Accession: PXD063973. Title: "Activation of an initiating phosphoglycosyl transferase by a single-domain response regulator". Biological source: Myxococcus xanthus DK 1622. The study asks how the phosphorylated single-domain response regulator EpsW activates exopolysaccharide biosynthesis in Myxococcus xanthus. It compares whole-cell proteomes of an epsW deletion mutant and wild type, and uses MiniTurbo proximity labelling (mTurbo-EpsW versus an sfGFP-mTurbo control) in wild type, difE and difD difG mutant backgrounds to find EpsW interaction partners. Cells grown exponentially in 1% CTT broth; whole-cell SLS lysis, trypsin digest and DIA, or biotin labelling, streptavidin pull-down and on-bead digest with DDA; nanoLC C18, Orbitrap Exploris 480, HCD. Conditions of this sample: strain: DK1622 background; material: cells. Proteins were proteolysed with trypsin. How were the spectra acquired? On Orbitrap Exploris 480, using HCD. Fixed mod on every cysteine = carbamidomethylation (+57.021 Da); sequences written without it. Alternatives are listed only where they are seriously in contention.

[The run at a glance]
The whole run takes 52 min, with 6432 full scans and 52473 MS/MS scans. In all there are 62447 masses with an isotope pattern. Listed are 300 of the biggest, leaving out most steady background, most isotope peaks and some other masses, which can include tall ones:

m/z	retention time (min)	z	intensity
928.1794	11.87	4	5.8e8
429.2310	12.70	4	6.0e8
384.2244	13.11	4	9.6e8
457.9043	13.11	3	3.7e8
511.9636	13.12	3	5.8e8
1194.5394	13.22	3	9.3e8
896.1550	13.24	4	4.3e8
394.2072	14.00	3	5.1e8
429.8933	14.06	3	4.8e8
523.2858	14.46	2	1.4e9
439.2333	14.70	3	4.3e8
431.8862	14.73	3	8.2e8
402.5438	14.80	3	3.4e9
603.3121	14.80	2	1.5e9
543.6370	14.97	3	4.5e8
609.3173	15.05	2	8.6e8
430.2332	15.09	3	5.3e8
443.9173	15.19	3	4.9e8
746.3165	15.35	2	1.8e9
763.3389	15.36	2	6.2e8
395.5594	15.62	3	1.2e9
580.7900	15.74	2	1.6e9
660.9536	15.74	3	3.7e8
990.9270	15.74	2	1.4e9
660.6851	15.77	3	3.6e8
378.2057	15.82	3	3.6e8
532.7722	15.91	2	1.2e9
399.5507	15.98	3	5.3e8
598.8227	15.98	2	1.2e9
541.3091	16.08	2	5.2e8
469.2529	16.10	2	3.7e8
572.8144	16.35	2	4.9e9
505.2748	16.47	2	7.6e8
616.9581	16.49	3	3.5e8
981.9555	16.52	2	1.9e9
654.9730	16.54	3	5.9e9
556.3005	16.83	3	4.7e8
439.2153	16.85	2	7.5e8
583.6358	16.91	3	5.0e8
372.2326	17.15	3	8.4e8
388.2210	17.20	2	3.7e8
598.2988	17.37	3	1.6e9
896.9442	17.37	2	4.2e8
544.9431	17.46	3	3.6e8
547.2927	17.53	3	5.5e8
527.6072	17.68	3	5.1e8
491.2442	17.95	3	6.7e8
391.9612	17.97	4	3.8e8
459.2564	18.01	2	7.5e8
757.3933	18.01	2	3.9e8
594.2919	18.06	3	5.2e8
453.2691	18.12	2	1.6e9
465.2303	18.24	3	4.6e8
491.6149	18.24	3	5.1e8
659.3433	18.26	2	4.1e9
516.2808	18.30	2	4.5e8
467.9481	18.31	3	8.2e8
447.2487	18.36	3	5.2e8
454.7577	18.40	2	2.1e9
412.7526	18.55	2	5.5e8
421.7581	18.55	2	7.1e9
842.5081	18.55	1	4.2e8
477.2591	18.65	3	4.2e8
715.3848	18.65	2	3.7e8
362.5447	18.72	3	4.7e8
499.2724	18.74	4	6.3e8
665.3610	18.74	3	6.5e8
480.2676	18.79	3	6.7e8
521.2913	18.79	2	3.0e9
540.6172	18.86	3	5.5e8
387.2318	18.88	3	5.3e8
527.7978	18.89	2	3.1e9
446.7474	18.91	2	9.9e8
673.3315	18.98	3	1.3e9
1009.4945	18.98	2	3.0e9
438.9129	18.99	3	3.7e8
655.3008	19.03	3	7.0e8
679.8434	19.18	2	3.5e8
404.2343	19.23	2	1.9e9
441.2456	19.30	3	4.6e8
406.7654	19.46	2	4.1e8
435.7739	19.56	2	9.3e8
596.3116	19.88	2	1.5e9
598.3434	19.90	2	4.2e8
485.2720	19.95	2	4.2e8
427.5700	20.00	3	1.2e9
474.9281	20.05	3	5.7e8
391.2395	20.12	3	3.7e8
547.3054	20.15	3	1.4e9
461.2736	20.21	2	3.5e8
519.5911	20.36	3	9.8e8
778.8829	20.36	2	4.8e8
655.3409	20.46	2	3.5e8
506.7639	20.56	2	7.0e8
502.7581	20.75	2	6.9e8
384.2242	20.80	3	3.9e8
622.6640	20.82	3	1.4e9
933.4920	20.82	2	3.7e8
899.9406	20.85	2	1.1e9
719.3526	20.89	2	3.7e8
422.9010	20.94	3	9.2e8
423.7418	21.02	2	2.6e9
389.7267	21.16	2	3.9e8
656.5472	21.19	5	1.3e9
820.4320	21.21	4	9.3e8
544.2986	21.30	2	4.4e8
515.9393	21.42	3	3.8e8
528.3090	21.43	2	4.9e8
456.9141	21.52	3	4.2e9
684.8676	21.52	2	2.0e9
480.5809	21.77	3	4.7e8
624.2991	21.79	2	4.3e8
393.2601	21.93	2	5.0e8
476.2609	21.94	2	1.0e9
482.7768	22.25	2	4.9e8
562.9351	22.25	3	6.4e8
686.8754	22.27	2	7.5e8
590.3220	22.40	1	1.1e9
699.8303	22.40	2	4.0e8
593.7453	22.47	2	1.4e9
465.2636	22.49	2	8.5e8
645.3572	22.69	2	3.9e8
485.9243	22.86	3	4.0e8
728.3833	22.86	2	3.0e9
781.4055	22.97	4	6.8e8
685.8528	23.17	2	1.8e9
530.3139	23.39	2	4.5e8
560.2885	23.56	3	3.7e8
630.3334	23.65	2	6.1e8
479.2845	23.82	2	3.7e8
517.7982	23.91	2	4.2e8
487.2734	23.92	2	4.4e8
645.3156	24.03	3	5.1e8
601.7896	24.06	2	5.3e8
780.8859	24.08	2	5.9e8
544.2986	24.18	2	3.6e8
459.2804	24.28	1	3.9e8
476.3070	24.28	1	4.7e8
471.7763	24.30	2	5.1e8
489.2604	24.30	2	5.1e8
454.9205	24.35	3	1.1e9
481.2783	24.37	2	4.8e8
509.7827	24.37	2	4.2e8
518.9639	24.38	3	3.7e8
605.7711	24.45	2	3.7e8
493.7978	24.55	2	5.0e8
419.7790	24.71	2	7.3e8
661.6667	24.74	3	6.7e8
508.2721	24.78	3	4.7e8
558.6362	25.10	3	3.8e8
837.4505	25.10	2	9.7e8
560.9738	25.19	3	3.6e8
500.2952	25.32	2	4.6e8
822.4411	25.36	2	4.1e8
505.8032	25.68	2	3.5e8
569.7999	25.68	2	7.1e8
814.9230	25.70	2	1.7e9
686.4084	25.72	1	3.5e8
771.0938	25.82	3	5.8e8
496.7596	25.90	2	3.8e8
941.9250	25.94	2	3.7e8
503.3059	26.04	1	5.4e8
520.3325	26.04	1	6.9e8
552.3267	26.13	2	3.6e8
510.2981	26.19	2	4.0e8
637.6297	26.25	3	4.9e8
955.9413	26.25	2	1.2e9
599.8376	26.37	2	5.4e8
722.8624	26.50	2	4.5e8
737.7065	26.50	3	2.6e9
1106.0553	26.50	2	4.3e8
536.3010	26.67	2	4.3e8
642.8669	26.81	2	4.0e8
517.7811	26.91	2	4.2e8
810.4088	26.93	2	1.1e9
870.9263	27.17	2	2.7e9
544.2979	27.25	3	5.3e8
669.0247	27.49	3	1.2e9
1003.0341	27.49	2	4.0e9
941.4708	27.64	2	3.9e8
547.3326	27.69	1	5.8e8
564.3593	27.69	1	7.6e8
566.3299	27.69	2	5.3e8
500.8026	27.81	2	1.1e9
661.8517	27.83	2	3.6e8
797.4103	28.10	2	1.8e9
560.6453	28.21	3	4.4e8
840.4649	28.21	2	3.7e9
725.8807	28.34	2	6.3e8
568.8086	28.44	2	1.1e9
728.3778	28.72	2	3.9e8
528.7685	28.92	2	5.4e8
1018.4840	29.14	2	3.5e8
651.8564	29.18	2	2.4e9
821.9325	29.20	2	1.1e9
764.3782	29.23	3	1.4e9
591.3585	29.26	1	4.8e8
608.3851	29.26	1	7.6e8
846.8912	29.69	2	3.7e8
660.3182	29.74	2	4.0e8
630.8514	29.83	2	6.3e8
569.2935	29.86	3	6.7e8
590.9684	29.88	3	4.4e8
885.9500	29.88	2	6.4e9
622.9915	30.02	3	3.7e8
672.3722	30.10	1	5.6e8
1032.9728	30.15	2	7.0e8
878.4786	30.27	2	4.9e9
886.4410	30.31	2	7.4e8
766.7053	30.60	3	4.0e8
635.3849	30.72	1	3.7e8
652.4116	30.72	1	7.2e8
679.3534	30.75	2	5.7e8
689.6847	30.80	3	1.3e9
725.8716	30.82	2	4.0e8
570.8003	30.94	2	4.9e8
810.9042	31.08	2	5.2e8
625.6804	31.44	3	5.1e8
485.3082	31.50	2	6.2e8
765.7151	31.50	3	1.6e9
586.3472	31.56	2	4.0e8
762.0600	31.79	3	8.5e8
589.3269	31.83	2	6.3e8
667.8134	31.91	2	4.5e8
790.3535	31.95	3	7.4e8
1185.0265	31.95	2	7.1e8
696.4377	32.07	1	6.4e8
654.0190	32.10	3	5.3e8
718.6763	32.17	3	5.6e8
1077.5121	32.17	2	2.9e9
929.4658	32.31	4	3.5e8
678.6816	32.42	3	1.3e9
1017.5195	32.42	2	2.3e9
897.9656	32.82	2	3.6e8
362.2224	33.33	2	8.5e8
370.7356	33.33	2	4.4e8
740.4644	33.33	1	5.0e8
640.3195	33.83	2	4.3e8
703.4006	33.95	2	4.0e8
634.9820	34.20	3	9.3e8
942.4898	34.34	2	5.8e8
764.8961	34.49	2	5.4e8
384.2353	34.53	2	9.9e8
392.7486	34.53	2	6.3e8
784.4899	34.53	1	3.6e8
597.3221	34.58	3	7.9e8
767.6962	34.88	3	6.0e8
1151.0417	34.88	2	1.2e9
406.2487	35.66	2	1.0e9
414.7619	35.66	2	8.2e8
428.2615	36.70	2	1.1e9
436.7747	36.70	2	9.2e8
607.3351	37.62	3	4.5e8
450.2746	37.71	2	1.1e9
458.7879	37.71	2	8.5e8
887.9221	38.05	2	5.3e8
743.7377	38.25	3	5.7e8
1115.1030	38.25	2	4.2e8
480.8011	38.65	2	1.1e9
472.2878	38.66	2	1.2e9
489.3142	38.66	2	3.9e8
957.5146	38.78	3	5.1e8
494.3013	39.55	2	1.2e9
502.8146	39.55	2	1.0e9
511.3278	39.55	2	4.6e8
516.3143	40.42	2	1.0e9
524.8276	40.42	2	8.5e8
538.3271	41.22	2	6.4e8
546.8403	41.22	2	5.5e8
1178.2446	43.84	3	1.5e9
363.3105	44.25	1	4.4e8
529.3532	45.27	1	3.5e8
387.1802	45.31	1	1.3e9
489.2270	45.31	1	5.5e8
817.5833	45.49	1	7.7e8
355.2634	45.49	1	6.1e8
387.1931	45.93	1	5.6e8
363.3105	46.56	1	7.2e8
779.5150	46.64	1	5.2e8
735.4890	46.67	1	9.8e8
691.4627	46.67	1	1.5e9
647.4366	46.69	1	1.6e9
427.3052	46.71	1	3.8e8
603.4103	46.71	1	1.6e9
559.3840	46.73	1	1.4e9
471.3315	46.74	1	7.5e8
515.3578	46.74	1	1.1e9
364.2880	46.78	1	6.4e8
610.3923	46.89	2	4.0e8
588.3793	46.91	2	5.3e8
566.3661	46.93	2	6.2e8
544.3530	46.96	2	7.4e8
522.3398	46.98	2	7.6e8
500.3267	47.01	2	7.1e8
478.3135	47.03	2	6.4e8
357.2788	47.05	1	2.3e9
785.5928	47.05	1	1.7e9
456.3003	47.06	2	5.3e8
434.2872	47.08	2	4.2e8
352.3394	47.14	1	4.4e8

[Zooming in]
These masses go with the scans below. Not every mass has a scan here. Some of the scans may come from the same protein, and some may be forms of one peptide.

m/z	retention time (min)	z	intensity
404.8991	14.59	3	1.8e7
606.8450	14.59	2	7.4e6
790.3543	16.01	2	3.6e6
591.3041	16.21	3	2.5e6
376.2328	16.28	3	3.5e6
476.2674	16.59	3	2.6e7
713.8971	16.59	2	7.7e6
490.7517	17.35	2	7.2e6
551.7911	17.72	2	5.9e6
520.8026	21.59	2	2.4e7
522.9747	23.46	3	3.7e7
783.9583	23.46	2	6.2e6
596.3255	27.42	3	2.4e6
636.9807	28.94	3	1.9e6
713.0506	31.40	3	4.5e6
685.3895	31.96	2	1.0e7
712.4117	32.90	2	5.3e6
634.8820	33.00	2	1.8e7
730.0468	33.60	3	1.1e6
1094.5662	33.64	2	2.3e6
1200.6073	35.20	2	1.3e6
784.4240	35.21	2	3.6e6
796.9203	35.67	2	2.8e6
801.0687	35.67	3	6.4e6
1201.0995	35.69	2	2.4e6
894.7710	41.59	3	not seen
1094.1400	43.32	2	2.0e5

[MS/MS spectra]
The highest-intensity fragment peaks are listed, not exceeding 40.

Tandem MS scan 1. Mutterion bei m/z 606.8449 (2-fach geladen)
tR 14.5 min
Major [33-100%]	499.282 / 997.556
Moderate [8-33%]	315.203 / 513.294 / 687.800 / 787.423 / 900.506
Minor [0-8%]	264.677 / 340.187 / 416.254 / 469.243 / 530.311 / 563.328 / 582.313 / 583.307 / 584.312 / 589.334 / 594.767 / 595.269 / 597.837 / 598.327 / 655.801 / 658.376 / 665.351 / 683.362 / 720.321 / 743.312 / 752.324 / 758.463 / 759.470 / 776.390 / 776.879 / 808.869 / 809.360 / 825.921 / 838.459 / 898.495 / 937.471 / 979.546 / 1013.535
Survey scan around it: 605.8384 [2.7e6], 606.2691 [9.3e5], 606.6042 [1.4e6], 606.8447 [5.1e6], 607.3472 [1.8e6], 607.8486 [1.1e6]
Peak labels: 315.203 = y3+, 416.254 = y4+, 658.376 = y6+, 787.423 = y7+, 900.506 = y8+, 997.556 = y9+, 499.282 = y9++, 563.328 = y10++, 898.495 = b8+, 979.546 = y9-H2O+, 597.837 = prec-H2O++, 598.327 = prec-NH3++, 340.187 = PIE internal, 582.313 = PIEEL internal, 683.362 = PIEELT internal
Candidates, best first:
1. SKPIEELTPAK: 99%
Protein: Electron transfer flavoprotein subunit beta (etfB, Q1CZW6)

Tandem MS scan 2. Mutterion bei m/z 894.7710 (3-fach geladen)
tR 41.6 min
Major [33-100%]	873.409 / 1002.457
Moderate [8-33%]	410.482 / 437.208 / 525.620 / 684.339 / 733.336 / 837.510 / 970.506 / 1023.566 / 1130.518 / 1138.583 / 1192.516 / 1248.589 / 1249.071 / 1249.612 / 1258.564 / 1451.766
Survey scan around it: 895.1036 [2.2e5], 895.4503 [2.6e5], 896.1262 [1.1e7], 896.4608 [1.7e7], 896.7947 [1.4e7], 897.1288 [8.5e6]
Peak labels: 873.409 = y8+, 437.208 = y8++, 1002.457 = y9+, 1130.518 = y10+, 1258.564 = y11+, 684.339 = b6+, 1138.583 = b11+
Candidates, best first:
1. DWPTALALAQAWVQQEPESEQAGR with an M+1 precursor: 90%
Protein: Bacterial transcriptional activator domain-containing protein (MXAN_3497, Q1D6N2)

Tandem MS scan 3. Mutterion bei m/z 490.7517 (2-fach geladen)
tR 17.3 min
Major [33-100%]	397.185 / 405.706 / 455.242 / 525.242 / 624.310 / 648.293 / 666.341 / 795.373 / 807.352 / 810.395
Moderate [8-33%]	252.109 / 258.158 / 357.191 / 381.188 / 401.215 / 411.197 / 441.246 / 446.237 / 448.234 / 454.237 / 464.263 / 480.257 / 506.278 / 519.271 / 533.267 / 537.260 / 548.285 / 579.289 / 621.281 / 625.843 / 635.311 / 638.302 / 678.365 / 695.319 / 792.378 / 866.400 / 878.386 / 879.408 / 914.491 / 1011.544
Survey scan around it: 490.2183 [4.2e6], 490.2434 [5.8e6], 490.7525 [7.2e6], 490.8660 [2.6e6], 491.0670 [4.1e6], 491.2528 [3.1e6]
Peak labels: 411.197 = y4+, 525.242 = y5+, 624.310 = y6+, 810.395 = y7+, 405.706 = y7++, 357.191 = b3+, 792.378 = y7-H2O+, 397.185 = y7-NH3++, 537.260 = WVNH internal
Candidates, best first:
1. AVWVNHTGP: 99%
Protein: Electron transfer flavoprotein subunit beta (etfB, Q1CZW6)

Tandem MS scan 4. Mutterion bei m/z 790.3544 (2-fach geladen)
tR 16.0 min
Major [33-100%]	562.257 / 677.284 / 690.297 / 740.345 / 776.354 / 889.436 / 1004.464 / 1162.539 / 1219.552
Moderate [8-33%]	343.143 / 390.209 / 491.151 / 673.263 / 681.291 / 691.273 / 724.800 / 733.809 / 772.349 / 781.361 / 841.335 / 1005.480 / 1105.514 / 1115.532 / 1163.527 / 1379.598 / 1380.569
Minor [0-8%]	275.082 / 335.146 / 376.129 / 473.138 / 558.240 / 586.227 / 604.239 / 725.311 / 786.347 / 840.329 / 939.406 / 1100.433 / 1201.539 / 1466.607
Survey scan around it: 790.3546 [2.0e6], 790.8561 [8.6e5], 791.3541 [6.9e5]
Peak labels: 390.209 = y3+, 562.257 = y5+, 677.284 = y6+, 776.354 = y7+, 889.436 = y8+, 1004.464 = y9+, 1105.514 = y10+, 1162.539 = y11+, 1219.552 = y12+, 1379.598 = y13+, 690.297 = y13++, 1466.607 = y14+, 733.809 = y14++, 691.273 = b7+, 1201.539 = y12-H2O+, 681.291 = y13-H2O++, 724.800 = y14-H2O++, 343.143 = b3-H2O+, 558.240 = b6-H2O+, 673.263 = b7-H2O+, 786.347 = b8-H2O+, 275.082 = CGG internal, 376.129 = CGGT internal
Candidates, best first:
1. LSCGGTDLVDGDSQR: 99%
Protein: Bacterial transcriptional activator domain-containing protein (MXAN_3497, Q1D6N2)

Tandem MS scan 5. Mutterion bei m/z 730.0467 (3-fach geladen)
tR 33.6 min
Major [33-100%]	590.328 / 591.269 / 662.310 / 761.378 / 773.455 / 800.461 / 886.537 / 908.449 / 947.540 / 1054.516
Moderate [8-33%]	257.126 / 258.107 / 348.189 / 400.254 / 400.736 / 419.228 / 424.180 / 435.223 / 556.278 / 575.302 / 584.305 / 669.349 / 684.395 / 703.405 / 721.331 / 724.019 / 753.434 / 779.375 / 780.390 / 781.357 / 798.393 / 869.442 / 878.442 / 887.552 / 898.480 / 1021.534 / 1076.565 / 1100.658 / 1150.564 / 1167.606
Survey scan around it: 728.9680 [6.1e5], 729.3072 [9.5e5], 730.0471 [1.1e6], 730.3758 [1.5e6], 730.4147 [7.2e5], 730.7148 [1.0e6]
Peak labels: 348.189 = y4+, 419.228 = y5+, 591.269 = y7+, 662.310 = y8+, 761.378 = y9+, 908.449 = y10+, 1021.534 = y11+, 556.278 = b5+, 669.349 = b6+, 798.393 = b7+, 869.442 = b8+, 1054.516 = b10+, 1167.606 = b11+, 780.390 = b7-H2O+, 1150.564 = b11-NH3+, 257.126 = AGQ internal, 258.107 = QE internal
Candidates, best first:
1. QLQEGLEAGQLLFVAGDAGSGK: 99%
Protein: Bacterial transcriptional activator domain-containing protein (MXAN_3497, Q1D6N2)

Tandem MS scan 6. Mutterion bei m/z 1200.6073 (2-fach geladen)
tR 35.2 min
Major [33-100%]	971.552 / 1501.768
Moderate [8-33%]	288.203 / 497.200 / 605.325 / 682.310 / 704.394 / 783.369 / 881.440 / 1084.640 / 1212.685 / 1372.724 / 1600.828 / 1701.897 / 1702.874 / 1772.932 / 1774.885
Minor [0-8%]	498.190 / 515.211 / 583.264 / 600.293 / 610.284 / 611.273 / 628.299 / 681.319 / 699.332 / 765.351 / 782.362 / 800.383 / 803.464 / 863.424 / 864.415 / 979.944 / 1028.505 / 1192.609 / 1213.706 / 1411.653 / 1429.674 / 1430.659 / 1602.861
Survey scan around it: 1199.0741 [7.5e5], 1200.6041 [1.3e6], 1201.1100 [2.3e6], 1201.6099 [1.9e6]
Peak labels: 288.203 = y2+, 605.325 = y5+, 704.394 = y6+, 803.464 = y7+, 971.552 = y9+, 1084.640 = y10+, 1212.685 = y11+, 1372.724 = y12+, 1501.768 = y13+, 1600.828 = y14+, 1701.897 = y15+, 1772.932 = y16+, 515.211 = b5+, 628.299 = b6+, 699.332 = b7+, 800.383 = b8+, 1028.505 = b10+, 1429.674 = b13+, 497.200 = b5-H2O+, 498.190 = b5-NH3+, 610.284 = b6-H2O+, 611.273 = b6-NH3+, 681.319 = b7-H2O+, 682.310 = b7-NH3+, 782.362 = b8-H2O+, 881.440 = b9-H2O+, 1411.653 = b13-H2O+
Candidates, best first:
1. EVDNGLATVECQLPAVVTTDLR: 99%
Protein: Electron transfer flavoprotein subunit beta (etfB, Q1CZW6)

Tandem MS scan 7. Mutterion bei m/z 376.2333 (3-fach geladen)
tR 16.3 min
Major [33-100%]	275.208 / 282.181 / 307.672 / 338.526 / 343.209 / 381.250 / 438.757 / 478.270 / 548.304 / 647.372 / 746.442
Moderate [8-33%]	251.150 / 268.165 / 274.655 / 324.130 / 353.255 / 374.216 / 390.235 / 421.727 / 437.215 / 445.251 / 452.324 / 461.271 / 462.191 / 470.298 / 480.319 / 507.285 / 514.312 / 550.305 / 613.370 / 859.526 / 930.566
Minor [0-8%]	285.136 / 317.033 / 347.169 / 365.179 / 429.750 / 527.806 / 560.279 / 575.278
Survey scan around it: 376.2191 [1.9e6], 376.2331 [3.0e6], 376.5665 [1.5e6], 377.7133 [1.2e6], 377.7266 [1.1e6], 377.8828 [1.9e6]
Peak labels: 275.208 = y2+, 390.235 = y3+, 461.271 = y4+, 548.304 = y5+, 274.655 = y5++, 647.372 = y6+, 746.442 = y7+, 859.526 = y8+, 930.566 = y9+, 514.312 = y10++, 343.209 = y10+++, 268.165 = b3+, 381.250 = b4+, 480.319 = b5+, 353.255 = a4+, 452.324 = a5+, 282.181 = PAI internal
Candidates, best first:
1. VPAIVVSADKK: 99%
Protein: Electron transfer flavoprotein subunit beta (etfB, Q1CZW6)

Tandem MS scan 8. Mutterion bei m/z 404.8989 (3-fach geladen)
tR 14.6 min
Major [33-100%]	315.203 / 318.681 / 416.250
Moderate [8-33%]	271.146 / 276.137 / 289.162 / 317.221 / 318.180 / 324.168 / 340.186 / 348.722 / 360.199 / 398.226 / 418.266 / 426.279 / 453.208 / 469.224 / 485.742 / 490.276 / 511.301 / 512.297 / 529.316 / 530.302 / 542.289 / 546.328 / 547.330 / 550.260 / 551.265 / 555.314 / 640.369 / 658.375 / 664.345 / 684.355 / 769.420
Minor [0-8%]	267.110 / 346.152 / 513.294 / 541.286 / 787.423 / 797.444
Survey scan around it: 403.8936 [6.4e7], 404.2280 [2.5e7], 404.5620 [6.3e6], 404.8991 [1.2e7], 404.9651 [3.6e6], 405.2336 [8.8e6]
Same neutral mass as scan 1, in a different charge state and at about the same time. Shared peaks include scan 1's y3+, y4+, y6+ and y7+.
Peak labels: 315.203 = y3+, 416.250 = y4+, 658.375 = y6+, 787.423 = y7+, 426.279 = b4+, 555.314 = b5+, 684.355 = b6+, 797.444 = b7+, 640.369 = y6-H2O+, 769.420 = y7-H2O+, 490.276 = y9-H2O++, 340.186 = PIE internal
Candidates, best first:
1. SKPIEELTPAK: 99%
Protein: Electron transfer flavoprotein subunit beta (etfB, Q1CZW6)
Looks chimeric with: SVHEPLQTGIK, charge 3, m/z 403.56; its peaks: 317.221 = y3+, 324.168 = b3+, 418.266 = y4+, 453.208 = b4+, 546.328 = y5+, 550.260 = b5+

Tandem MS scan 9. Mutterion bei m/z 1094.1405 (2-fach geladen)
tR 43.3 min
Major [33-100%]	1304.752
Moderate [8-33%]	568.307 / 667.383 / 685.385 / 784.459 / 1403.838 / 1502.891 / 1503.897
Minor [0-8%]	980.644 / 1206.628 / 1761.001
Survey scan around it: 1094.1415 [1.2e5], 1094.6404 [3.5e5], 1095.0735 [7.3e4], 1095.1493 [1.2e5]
Peak labels: 1304.752 = y12+, 1403.838 = y13+, 1502.891 = y14+, 685.385 = b8+, 784.459 = b9+, 568.307 = b7-H2O+, 667.383 = b8-H2O+, 1503.897 = y14+ iso1
Candidates, best first:
1. AGVSLASVVVPPAELPDLLIAR: 60%
2. other: 40%
Protein: PBS lyase HEAT-like repeat protein (MXAN_2805, Q1D8K1), if the peptide is right

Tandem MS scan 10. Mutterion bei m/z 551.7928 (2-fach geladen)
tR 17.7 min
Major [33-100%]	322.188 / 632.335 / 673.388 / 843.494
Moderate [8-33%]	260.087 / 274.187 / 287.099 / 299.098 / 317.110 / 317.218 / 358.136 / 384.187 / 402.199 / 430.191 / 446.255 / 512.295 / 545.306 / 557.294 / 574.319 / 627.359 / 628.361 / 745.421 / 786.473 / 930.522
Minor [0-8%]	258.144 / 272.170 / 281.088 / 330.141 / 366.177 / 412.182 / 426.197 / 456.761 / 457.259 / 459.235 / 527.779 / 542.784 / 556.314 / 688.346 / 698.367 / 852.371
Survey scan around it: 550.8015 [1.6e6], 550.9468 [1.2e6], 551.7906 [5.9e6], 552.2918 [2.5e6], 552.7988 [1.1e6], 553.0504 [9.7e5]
Peak labels: 317.218 = y3+, 446.255 = y4+, 574.319 = y5+, 673.388 = y6+, 786.473 = y7+, 843.494 = y8+, 930.522 = y9+, 260.087 = b3+, 317.110 = b4+, 430.191 = b5+, 556.314 = y5-H2O+, 557.294 = y5-NH3+, 456.761 = y9-H2O++, 457.259 = y9-NH3++, 299.098 = b4-H2O+, 412.182 = b5-H2O+, 402.199 = a5+, 542.784 = prec-H2O++, 258.144 = SGI internal
Candidates, best first:
1. DGSGIVQEGLK: 99%
Protein: Electron transfer flavoprotein subunit beta (etfB, Q1CZW6)

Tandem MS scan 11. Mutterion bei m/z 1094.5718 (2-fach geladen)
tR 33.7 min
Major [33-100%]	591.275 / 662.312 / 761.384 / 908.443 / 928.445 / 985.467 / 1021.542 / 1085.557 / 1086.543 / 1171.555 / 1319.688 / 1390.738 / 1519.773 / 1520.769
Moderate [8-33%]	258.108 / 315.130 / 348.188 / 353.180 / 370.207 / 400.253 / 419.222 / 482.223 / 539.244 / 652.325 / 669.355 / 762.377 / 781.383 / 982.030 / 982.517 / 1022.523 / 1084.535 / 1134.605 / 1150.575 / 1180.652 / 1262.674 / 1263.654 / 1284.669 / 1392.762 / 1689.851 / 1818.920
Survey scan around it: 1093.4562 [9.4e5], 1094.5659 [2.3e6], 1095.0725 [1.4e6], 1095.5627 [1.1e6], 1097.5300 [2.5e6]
Same neutral mass as scan 5, in a different charge state and at about the same time. Shared peaks include that scan's b6+, y4+, y5+, y7+, y8+, y9+, y10+ and y11+.
Peak labels: 348.188 = y4+, 419.222 = y5+, 591.275 = y7+, 662.312 = y8+, 761.384 = y9+, 908.443 = y10+, 1021.542 = y11+, 1134.605 = y12+, 1262.674 = y13+, 1319.688 = y14+, 1390.738 = y15+, 1519.773 = y16+, 1689.851 = y18+, 1818.920 = y19+, 370.207 = b3+, 669.355 = b6+, 353.180 = b3-NH3+, 482.223 = b4-NH3+, 539.244 = b5-NH3+, 652.325 = b6-NH3+, 781.383 = b7-NH3+, 1150.575 = b11-NH3+, 1263.654 = b12-NH3+, 1085.557 = prec-H2O++, 258.108 = QE internal, 315.130 = QEG internal, 1520.769 = y16+ iso1
Candidates, best first:
1. QLQEGLEAGQLLFVAGDAGSGK: 90%
Protein: Bacterial transcriptional activator domain-containing protein (MXAN_3497, Q1D6N2)

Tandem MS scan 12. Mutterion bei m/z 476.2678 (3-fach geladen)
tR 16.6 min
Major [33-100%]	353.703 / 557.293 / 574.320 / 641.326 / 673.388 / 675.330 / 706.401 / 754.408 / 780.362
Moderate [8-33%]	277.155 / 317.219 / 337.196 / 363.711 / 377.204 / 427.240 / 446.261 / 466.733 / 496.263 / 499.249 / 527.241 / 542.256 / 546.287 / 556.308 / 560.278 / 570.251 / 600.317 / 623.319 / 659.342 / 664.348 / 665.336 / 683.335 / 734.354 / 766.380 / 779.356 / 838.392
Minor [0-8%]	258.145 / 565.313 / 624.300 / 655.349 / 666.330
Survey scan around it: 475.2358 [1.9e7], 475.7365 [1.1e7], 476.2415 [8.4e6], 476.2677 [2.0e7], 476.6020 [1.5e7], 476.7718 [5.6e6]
Compared with scan 10, the neutral mass is about 324.21 Da heavier. Shared peaks include scan 10's y3+, y4+, y5+ and y6+. Moved by the same mass: that scan's b4+ to 641.326 (b7+ here), b5+ to 754.408 (b8+ here).
Peak labels: 317.219 = y3+, 446.261 = y4+, 574.320 = y5+, 673.388 = y6+, 337.196 = y6++, 600.317 = y12++, 641.326 = b7+, 754.408 = b8+, 427.240 = b9++, 556.308 = y5-H2O+, 557.293 = y5-NH3+, 623.319 = b7-H2O+, 624.300 = b7-NH3+, 258.145 = SGI internal
Candidates, best first:
1. VKPDGSGIVQEGLK: 90%
Protein: Electron transfer flavoprotein subunit beta (etfB, Q1CZW6)

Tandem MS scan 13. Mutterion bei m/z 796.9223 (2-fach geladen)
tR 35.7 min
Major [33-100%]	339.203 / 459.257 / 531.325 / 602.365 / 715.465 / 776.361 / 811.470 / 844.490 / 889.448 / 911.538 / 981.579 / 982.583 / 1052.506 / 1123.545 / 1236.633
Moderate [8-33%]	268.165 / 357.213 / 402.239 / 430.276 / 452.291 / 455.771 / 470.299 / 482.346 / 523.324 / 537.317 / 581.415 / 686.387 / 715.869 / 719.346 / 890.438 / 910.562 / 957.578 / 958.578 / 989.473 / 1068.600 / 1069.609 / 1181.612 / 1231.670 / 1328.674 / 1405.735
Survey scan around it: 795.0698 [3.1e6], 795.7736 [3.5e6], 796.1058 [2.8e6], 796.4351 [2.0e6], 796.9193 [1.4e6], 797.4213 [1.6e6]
Peak labels: 402.239 = y4+, 459.257 = y5+, 719.346 = y7+, 776.361 = y8+, 889.448 = y9+, 1052.506 = y10+, 1123.545 = y11+, 1236.633 = y12+, 357.213 = b4+, 470.299 = b5+, 339.203 = b4-H2O+, 452.291 = b5-H2O+, 523.324 = b6-H2O+, 686.387 = b7-H2O+
Candidates, best first:
1. AATLLAYLGMEGPASK: 99%
Protein: Bacterial transcriptional activator domain-containing protein (MXAN_3497, Q1D6N2)
Looks chimeric with: RVLIVDDVASSGDTLELATALAR, charge 3, m/z 795.77; its peaks: 430.276 = y4+, 482.346 = b4+, 531.325 = y5+, 581.415 = b5+, 602.365 = y6+, 811.470 = b7+, 844.490 = y8+, 957.578 = y9+, 981.579 = b9+, 1068.600 = b10+

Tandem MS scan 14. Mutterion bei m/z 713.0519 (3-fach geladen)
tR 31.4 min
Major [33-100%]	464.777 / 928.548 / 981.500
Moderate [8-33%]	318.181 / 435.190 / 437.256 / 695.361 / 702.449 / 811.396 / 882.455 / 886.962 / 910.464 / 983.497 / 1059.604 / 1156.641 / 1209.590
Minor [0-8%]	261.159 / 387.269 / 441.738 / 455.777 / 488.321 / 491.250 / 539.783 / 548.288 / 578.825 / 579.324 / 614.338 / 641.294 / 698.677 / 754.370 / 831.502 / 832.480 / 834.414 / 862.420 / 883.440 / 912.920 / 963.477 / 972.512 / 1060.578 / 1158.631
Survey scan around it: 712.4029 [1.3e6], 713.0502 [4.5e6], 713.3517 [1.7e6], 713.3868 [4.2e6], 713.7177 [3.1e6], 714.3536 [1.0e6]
Peak labels: 387.269 = y3+, 488.321 = y4+, 702.449 = y6+, 831.502 = y7+, 928.548 = y8+, 464.777 = y8++, 1059.604 = y9+, 1156.641 = y10+, 578.825 = y10++, 614.338 = y11++, 641.294 = b6+, 754.370 = b7+, 811.396 = b8+, 910.464 = b9+, 981.500 = b10+, 491.250 = b10++, 539.783 = b11++, 1209.590 = b12+, 455.777 = y8-H2O++, 963.477 = b10-H2O+, 579.324 = y10++ iso1
Candidates, best first:
1. STLSHDLGVAPMPETLTLVR: 99%
Protein: Bacterial transcriptional activator domain-containing protein (MXAN_3497, Q1D6N2)

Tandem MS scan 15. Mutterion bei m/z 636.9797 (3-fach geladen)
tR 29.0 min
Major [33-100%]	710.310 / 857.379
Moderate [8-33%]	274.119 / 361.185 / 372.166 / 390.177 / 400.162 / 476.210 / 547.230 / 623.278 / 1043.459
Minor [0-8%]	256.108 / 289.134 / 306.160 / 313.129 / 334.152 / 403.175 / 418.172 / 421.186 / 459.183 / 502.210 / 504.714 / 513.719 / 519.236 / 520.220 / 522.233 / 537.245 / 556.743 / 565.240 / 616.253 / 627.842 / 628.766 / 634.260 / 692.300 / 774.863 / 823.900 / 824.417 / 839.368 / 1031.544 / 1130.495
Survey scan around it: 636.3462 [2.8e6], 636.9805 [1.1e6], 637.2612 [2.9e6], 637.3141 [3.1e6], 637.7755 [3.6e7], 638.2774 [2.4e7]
Peak labels: 306.160 = y2+, 823.900 = y15++, 289.134 = y2-NH3+, 537.245 = y9-NH3++
Candidates, best first:
1. VYVDGTLAHDFTNIGMR: 60%
2. other: 40%
Protein: Uncharacterized protein (MXAN_6121, Q1CZB7), if the peptide is right

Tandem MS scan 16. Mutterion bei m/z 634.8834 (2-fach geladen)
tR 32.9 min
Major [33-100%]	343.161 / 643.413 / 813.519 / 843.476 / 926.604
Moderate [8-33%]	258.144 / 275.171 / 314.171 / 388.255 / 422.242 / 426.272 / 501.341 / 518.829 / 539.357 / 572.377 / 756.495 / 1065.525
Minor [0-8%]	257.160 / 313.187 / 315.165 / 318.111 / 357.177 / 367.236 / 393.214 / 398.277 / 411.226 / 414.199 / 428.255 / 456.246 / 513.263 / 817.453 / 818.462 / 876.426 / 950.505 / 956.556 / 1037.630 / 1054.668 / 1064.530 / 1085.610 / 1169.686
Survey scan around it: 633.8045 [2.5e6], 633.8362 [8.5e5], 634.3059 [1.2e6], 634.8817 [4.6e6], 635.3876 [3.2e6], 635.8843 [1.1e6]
Peak labels: 275.171 = y2+, 388.255 = y3+, 501.341 = y4+, 572.377 = y5+, 643.413 = y6+, 756.495 = y7+, 813.519 = y8+, 926.604 = y9+, 1054.668 = y10+, 1169.686 = y11+, 343.161 = b3+, 456.246 = b4+, 513.263 = b5+, 257.160 = y2-H2O+, 258.144 = y2-NH3+, 1037.630 = y10-NH3+, 315.165 = a3+, 313.187 = GIAA internal, 357.177 = DQL internal, 414.199 = DQLG internal, 426.272 = ALLQ internal
Candidates, best first:
1. VDQLGIAALLQK: 99%
Protein: Electron transfer flavoprotein subunit beta (etfB, Q1CZW6)

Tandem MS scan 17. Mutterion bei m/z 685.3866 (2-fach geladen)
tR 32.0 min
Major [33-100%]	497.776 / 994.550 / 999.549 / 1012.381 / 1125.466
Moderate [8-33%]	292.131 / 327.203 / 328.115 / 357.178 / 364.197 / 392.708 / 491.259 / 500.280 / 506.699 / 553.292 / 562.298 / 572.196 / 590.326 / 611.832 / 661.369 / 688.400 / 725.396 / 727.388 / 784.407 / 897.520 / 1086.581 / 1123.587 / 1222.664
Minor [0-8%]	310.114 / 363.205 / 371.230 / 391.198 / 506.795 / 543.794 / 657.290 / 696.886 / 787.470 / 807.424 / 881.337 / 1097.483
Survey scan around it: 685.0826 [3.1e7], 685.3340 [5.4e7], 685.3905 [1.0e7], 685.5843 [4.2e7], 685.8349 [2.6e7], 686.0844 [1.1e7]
Peak labels: 688.400 = y6+, 787.470 = y7+, 999.549 = y9+, 500.280 = y9++, 1086.581 = y10+, 543.794 = y10++, 371.230 = b4+
Candidates, best first:
1. LGLSPDVTLDLAR: 90%
Protein: Bacterial transcriptional activator domain-containing protein (MXAN_3497, Q1D6N2)
Looks chimeric with: MMGHDLPDDLYGAVVEPLGHVSAASR, charge 4, m/z 685.08; its peaks: 491.259 = y5+, 572.196 = b5+, 590.326 = y6+, 727.388 = y7+, 784.407 = y8+, 994.550 = y10+, 1123.587 = y11+, 1125.466 = b10+, 1222.664 = y12+

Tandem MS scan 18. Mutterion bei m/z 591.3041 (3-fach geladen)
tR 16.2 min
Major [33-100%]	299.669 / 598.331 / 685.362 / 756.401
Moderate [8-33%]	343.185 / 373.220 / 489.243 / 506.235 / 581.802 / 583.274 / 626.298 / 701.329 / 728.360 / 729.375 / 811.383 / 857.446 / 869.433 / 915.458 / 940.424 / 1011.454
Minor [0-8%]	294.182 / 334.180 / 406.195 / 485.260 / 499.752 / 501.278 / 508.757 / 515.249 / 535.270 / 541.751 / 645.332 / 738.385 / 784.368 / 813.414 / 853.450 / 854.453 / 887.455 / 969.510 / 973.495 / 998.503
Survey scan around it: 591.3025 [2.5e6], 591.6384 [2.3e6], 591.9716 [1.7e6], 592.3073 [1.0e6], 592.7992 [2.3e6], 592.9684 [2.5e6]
Peak labels: 373.220 = y3+, 501.278 = y4+, 598.331 = y5+, 299.669 = y5++, 685.362 = y6+, 343.185 = y6++, 756.401 = y7+, 857.446 = y8+, 729.375 = b7+, 915.458 = b8+, 508.757 = b9++, 334.180 = y6-H2O++, 738.385 = y7-H2O+, 998.503 = b9-H2O+, 499.752 = b9-H2O++, 535.270 = b10-H2O++
Candidates, best first:
1. TIEKDAAWTASPQPTR: 90%
Protein: Bacterial transcriptional activator domain-containing protein (MXAN_3497, Q1D6N2)

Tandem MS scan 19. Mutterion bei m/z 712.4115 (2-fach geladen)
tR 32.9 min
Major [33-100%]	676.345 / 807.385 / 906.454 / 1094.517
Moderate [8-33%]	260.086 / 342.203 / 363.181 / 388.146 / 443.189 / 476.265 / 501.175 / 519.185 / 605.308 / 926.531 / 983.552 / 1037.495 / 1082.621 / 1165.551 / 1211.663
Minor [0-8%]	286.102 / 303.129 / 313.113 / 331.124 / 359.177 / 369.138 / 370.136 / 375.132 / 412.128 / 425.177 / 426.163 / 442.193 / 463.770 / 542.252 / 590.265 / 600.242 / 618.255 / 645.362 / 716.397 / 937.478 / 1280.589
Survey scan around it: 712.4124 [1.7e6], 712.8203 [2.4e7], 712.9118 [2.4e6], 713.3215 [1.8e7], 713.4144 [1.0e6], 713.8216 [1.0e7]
Peak labels: 645.362 = y5+, 716.397 = y6+, 926.531 = y8+, 463.770 = y8++, 983.552 = y9+, 1082.621 = y10+, 1211.663 = y11+, 342.203 = b3+
Candidates, best first:
1. VIEVGPLALEEVR: 99%
Protein: Bacterial transcriptional activator domain-containing protein (MXAN_3497, Q1D6N2)
Looks chimeric with: GSDAGMVMAELMGR, charge 2, m/z 712.82; its peaks: 260.086 = b3+, 331.124 = b4+, 363.181 = y3+, 388.146 = b5+, 476.265 = y4+, 519.185 = b6+, 605.308 = y5+, 618.255 = b7+, 676.345 = y6+, 807.385 = y7+, 906.454 = y8+, 1037.495 = y9+, 1094.517 = y10+, 1165.551 = y11+, 1280.589 = y12+

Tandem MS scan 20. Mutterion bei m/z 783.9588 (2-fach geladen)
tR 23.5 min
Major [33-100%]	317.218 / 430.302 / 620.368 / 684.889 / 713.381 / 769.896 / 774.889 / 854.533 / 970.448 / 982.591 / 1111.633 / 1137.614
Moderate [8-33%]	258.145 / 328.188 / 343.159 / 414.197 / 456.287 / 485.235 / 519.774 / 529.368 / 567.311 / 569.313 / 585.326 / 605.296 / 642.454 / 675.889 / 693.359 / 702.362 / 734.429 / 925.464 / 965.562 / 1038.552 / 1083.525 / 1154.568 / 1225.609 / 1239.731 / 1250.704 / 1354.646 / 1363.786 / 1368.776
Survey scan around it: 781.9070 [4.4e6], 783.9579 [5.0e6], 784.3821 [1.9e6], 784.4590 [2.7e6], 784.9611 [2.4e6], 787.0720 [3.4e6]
Peak labels: 317.218 = y3+, 430.302 = y4+, 529.368 = y5+, 642.454 = y6+, 854.533 = y8+, 982.591 = y9+, 1111.633 = y10+, 1239.731 = y11+, 620.368 = y11++, 1368.776 = y12+, 684.889 = y12++, 734.429 = y13++, 328.188 = b3+, 456.287 = b4+, 585.326 = b5+, 713.381 = b6+, 925.464 = b8+, 1038.552 = b9+, 519.774 = b9++, 1137.614 = b10+, 569.313 = b10++, 1250.704 = b11+, 1363.786 = b12+, 965.562 = y9-NH3+, 675.889 = y12-H2O++, 567.311 = b5-H2O+, 258.145 = EK internal
Candidates, best first:
1. VVEKEQPDLVILGK: 99%
Protein: Electron transfer flavoprotein subunit beta (etfB, Q1CZW6)
Looks chimeric with: NVEAALPHMPTMEK, charge 2, m/z 784.39; its peaks: 343.159 = b3+, 414.197 = b4+, 485.235 = b5+, 605.296 = y5+, 970.448 = y8+, 1154.568 = y10+, 1225.609 = y11+, 1354.646 = y12+

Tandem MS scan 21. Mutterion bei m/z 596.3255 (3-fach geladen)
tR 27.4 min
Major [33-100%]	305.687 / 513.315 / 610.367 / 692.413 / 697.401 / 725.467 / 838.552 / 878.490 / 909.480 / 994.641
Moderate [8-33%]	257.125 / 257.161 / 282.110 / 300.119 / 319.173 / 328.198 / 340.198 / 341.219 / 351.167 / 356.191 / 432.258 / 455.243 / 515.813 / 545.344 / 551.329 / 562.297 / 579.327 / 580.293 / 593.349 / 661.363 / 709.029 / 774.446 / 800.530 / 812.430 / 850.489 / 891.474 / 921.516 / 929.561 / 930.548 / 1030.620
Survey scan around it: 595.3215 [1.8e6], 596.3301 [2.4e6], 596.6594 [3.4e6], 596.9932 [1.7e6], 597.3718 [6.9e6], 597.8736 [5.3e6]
Peak labels: 513.315 = y5+, 257.161 = y5++, 610.367 = y6+, 305.687 = y6++, 697.401 = y7+, 812.430 = y8+, 909.480 = y9+, 455.243 = y9++, 661.363 = y12++, 579.327 = b6+, 692.413 = b7+, 878.490 = b8+, 328.198 = y3-NH3+, 340.198 = y7-H2O++, 891.474 = y9-H2O+, 551.329 = a6+, 850.489 = a8+, 282.110 = PDS-H2O internal, 300.119 = PDS internal
Candidates, best first:
1. AAVSHLLWPDSPPAAVR: 99%
Protein: Bacterial transcriptional activator domain-containing protein (MXAN_3497, Q1D6N2)

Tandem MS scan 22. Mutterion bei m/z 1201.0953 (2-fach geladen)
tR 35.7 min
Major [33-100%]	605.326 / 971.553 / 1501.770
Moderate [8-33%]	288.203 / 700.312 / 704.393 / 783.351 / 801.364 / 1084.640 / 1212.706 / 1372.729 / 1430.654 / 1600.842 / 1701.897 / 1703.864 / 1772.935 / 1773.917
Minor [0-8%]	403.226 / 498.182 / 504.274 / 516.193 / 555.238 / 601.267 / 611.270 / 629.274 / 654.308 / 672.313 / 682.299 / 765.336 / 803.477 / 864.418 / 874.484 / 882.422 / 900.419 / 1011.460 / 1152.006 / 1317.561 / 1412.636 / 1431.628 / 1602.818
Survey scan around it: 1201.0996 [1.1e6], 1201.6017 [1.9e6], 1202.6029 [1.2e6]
Compared with scan 6, this peptide measures about 0.98 Da heavier. Shared peaks include scan 6's y9+, y10+, y11+, y12+, y13+, y14+, y15+ and y16+. Moved by the same mass: that scan's b5+ to 516.193, b6+ to 629.274, b7+ to 700.312, b8+ to 801.364, b13+ to 1430.654.
Peak labels: 288.203 = y2+, 403.226 = y3+, 504.274 = y4+, 605.326 = y5+, 704.393 = y6+, 803.477 = y7+, 874.484 = y8+, 971.553 = y9+, 1084.640 = y10+, 1212.706 = y11+, 1372.729 = y12+, 1501.770 = y13+, 1600.842 = y14+, 1701.897 = y15+, 1772.935 = y16+, 516.193 = b5+, 629.274 = b6+, 700.312 = b7+, 801.364 = b8+, 900.419 = b9+, 1317.561 = b12+, 1430.654 = b13+, 498.182 = b5-H2O+, 611.270 = b6-H2O+, 682.299 = b7-H2O+, 783.351 = b8-H2O+, 882.422 = b9-H2O+, 1011.460 = b10-H2O+, 1412.636 = b13-H2O+
Candidates, best first:
1. EVDN[+0.9840]GLATVECQLPAVVTTDLR: 90%
Protein: Electron transfer flavoprotein subunit beta (etfB, Q1CZW6)

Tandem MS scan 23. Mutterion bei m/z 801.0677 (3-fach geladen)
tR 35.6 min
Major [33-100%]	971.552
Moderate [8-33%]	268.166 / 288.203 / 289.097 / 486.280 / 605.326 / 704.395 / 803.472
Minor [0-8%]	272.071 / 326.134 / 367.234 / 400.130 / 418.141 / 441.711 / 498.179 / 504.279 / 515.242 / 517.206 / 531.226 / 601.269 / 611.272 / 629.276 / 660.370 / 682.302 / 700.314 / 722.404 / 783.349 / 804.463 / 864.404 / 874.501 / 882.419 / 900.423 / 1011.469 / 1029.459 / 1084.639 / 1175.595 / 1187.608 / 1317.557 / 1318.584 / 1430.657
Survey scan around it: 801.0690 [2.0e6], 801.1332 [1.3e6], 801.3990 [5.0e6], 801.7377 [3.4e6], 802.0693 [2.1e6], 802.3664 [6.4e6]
The same neutral mass as scan 22, in a different charge state and at about the same time. Shared peaks include that scan's y2+, y4+, y5+, y6+, y7+, y8+, y9+ and y10+.
Peak labels: 288.203 = y2+, 504.279 = y4+, 605.326 = y5+, 704.395 = y6+, 803.472 = y7+, 874.501 = y8+, 971.552 = y9+, 486.280 = y9++, 1084.639 = y10+, 629.276 = b6+, 700.314 = b7+, 900.423 = b9+, 1317.557 = b12+, 1430.657 = b13+, 326.134 = b3-H2O+, 498.179 = b5-H2O+, 611.272 = b6-H2O+, 682.302 = b7-H2O+, 783.349 = b8-H2O+, 882.419 = b9-H2O+, 1011.469 = b10-H2O+, 268.166 = PAV internal, 289.097 = CQ internal, 367.234 = PAVV internal, 400.130 = ECQ-H2O internal, 418.141 = ECQ internal, 517.206 = VECQ internal, 531.226 = ECQL internal
Candidates, best first:
1. EVDN[+0.9840]GLATVECQLPAVVTTDLR: 95%
Protein: Electron transfer flavoprotein subunit beta (etfB, Q1CZW6)

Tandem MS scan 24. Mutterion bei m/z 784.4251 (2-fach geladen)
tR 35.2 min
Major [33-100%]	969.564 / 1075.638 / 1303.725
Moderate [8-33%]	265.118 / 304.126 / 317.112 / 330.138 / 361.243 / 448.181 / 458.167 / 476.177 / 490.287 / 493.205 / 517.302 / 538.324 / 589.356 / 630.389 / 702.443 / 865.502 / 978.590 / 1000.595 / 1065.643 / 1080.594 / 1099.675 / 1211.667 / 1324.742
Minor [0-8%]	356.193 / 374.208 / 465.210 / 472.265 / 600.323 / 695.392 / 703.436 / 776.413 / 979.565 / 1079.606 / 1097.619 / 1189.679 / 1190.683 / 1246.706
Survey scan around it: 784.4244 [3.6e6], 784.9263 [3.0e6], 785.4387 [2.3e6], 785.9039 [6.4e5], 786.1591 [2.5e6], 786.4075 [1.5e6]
Peak labels: 361.243 = y3+, 490.287 = y4+, 589.356 = y5+, 702.443 = y6+, 865.502 = y7+, 978.590 = y8+, 1075.638 = y9+, 538.324 = y9++, 1189.679 = y10+, 1246.706 = y11+, 1303.725 = y12+, 265.118 = b2+, 493.205 = b5+, 304.126 = b3-H2O+, 476.177 = b5-NH3+, 465.210 = a5+, 330.138 = TGGN internal, 374.208 = PLY internal, 1190.683 = y10+ iso1
Candidates, best first:
1. YTGGNPLYIVETLK: 99%
Protein: Bacterial transcriptional activator domain-containing protein (MXAN_3497, Q1D6N2)
Looks chimeric with: MILNQPLEILEQK, charge 2, m/z 784.94; its peaks: 517.302 = y4+, 969.564 = y8+, 1097.619 = y9+, 1211.667 = y10+, 1324.742 = y11+

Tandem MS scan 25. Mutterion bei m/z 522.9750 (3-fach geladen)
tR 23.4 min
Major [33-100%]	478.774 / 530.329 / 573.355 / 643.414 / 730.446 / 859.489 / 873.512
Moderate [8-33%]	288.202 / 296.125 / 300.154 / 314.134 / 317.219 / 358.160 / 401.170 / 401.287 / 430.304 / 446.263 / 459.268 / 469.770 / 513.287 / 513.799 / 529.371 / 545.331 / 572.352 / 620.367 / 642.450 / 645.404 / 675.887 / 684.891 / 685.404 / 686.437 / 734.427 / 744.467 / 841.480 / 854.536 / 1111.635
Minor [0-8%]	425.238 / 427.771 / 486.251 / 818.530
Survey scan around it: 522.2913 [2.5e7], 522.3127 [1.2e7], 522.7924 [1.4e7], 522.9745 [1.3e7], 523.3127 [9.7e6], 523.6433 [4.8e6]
Same neutral mass as scan 20, at another charge and at about the same time. The peaks in common include scan 20's y4+, y5+, y6+, y8+, y10+, y11++, y12++ and y13++.
Peak labels: 317.219 = y3+, 430.304 = y4+, 529.371 = y5+, 642.450 = y6+, 854.536 = y8+, 427.771 = y8++, 1111.635 = y10+, 620.367 = y11++, 684.891 = y12++, 734.427 = y13++, 675.887 = y12-H2O++
Candidates, best first:
1. VVEKEQPDLVILGK: 99%
Protein: Electron transfer flavoprotein subunit beta (etfB, Q1CZW6)
Looks chimeric with: SPESLELIR, charge 2, m/z 522.29; its peaks: 288.202 = y2+, 314.134 = b3+, 401.170 = b4+, 401.287 = y3+, 530.329 = y4+, 643.414 = y5+, 730.446 = y6+, 859.489 = y7+

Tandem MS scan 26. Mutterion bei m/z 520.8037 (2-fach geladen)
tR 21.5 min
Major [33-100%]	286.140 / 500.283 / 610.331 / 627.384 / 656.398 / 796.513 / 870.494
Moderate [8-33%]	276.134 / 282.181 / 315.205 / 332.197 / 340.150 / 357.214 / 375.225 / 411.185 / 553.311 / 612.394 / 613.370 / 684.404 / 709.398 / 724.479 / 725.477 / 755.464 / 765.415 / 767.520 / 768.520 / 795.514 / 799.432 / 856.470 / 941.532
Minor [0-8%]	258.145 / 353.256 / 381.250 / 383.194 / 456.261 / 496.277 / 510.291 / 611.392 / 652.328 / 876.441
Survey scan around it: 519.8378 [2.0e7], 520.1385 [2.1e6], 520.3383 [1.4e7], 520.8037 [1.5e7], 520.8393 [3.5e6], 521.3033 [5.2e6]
Peak labels: 375.225 = y3+, 656.398 = y6+, 755.464 = y7+, 870.494 = y8+, 941.532 = y9+, 286.140 = b3+, 357.214 = y3-H2O+, 258.145 = a3+, 282.181 = PAL internal, 381.250 = VPAL internal, 383.194 = ADVP internal, 510.291 = PALVE internal
Candidates, best first:
1. VADVPALVEK: 99%
Protein: Electron transfer flavoprotein subunit beta (etfB, Q1CZW6)

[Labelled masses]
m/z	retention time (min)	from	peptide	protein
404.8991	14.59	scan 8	SKPIEELTPAK	etfB
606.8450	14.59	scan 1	SKPIEELTPAK	etfB
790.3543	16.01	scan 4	LSCGGTDLVDGDSQR	Bacterial transcriptional activator domain-containing protein (Q1D6N2)
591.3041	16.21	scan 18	TIEKDAAWTASPQPTR	Bacterial transcriptional activator domain-containing protein (Q1D6N2)
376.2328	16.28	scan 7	VPAIVVSADKK	etfB
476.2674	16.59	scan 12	VKPDGSGIVQEGLK	etfB
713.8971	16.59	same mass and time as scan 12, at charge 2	VKPDGSGIVQEGLK	etfB
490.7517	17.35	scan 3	AVWVNHTGP	etfB
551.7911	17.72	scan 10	DGSGIVQEGLK	etfB
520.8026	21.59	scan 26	VADVPALVEK	etfB
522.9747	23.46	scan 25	VVEKEQPDLVILGK	etfB
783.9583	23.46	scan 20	VVEKEQPDLVILGK	etfB
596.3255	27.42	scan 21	AAVSHLLWPDSPPAAVR	Bacterial transcriptional activator domain-containing protein (Q1D6N2)
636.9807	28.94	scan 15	VYVDGTLAHDFTNIGMR (uncertain)	Uncharacterized protein (Q1CZB7), if the peptide is right
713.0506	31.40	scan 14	STLSHDLGVAPMPETLTLVR	Bacterial transcriptional activator domain-containing protein (Q1D6N2)
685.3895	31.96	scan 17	LGLSPDVTLDLAR	Bacterial transcriptional activator domain-containing protein (Q1D6N2)
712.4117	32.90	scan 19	VIEVGPLALEEVR	Bacterial transcriptional activator domain-containing protein (Q1D6N2)
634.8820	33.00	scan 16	VDQLGIAALLQK	etfB
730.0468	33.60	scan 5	QLQEGLEAGQLLFVAGDAGSGK	Bacterial transcriptional activator domain-containing protein (Q1D6N2)
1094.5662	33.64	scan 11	QLQEGLEAGQLLFVAGDAGSGK	Bacterial transcriptional activator domain-containing protein (Q1D6N2)
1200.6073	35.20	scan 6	EVDNGLATVECQLPAVVTTDLR	etfB
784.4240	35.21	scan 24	YTGGNPLYIVETLK	Bacterial transcriptional activator domain-containing protein (Q1D6N2)
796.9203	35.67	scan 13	AATLLAYLGMEGPASK	Bacterial transcriptional activator domain-containing protein (Q1D6N2)
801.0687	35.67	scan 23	EVDN[+0.9840]GLATVECQLPAVVTTDLR	etfB
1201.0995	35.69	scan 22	EVDN[+0.9840]GLATVECQLPAVVTTDLR	etfB
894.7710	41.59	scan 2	DWPTALALAQAWVQQEPESEQAGR with an M+1 precursor	Bacterial transcriptional activator domain-containing protein (Q1D6N2)
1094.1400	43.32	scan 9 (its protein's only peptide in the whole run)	AGVSLASVVVPPAELPDLLIAR (uncertain)	PBS lyase HEAT-like repeat protein (Q1D8K1), if the peptide is right (rests on one peptide)

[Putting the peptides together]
- Scans 1, 3, 6, 7, 8, 10, 12, 16, 20, 22, 23, 25 and 26: 9 peptides of Electron transfer flavoprotein subunit beta (etfB, Q1CZW6). These scans cover residues 19-32, 82-116, 157-167, 174-195, 212-222 and 248-257 of its 265 residues.
- Scans 2, 4, 5, 11, 13, 14, 17, 18, 19, 21 and 24: 10 peptides of Bacterial transcriptional activator domain-containing protein (MXAN_3497, Q1D6N2). These scans cover residues 49-81, 93-120, 188-211, 235-270, 292-313, 476-488 and 509-522 of its 725 residues.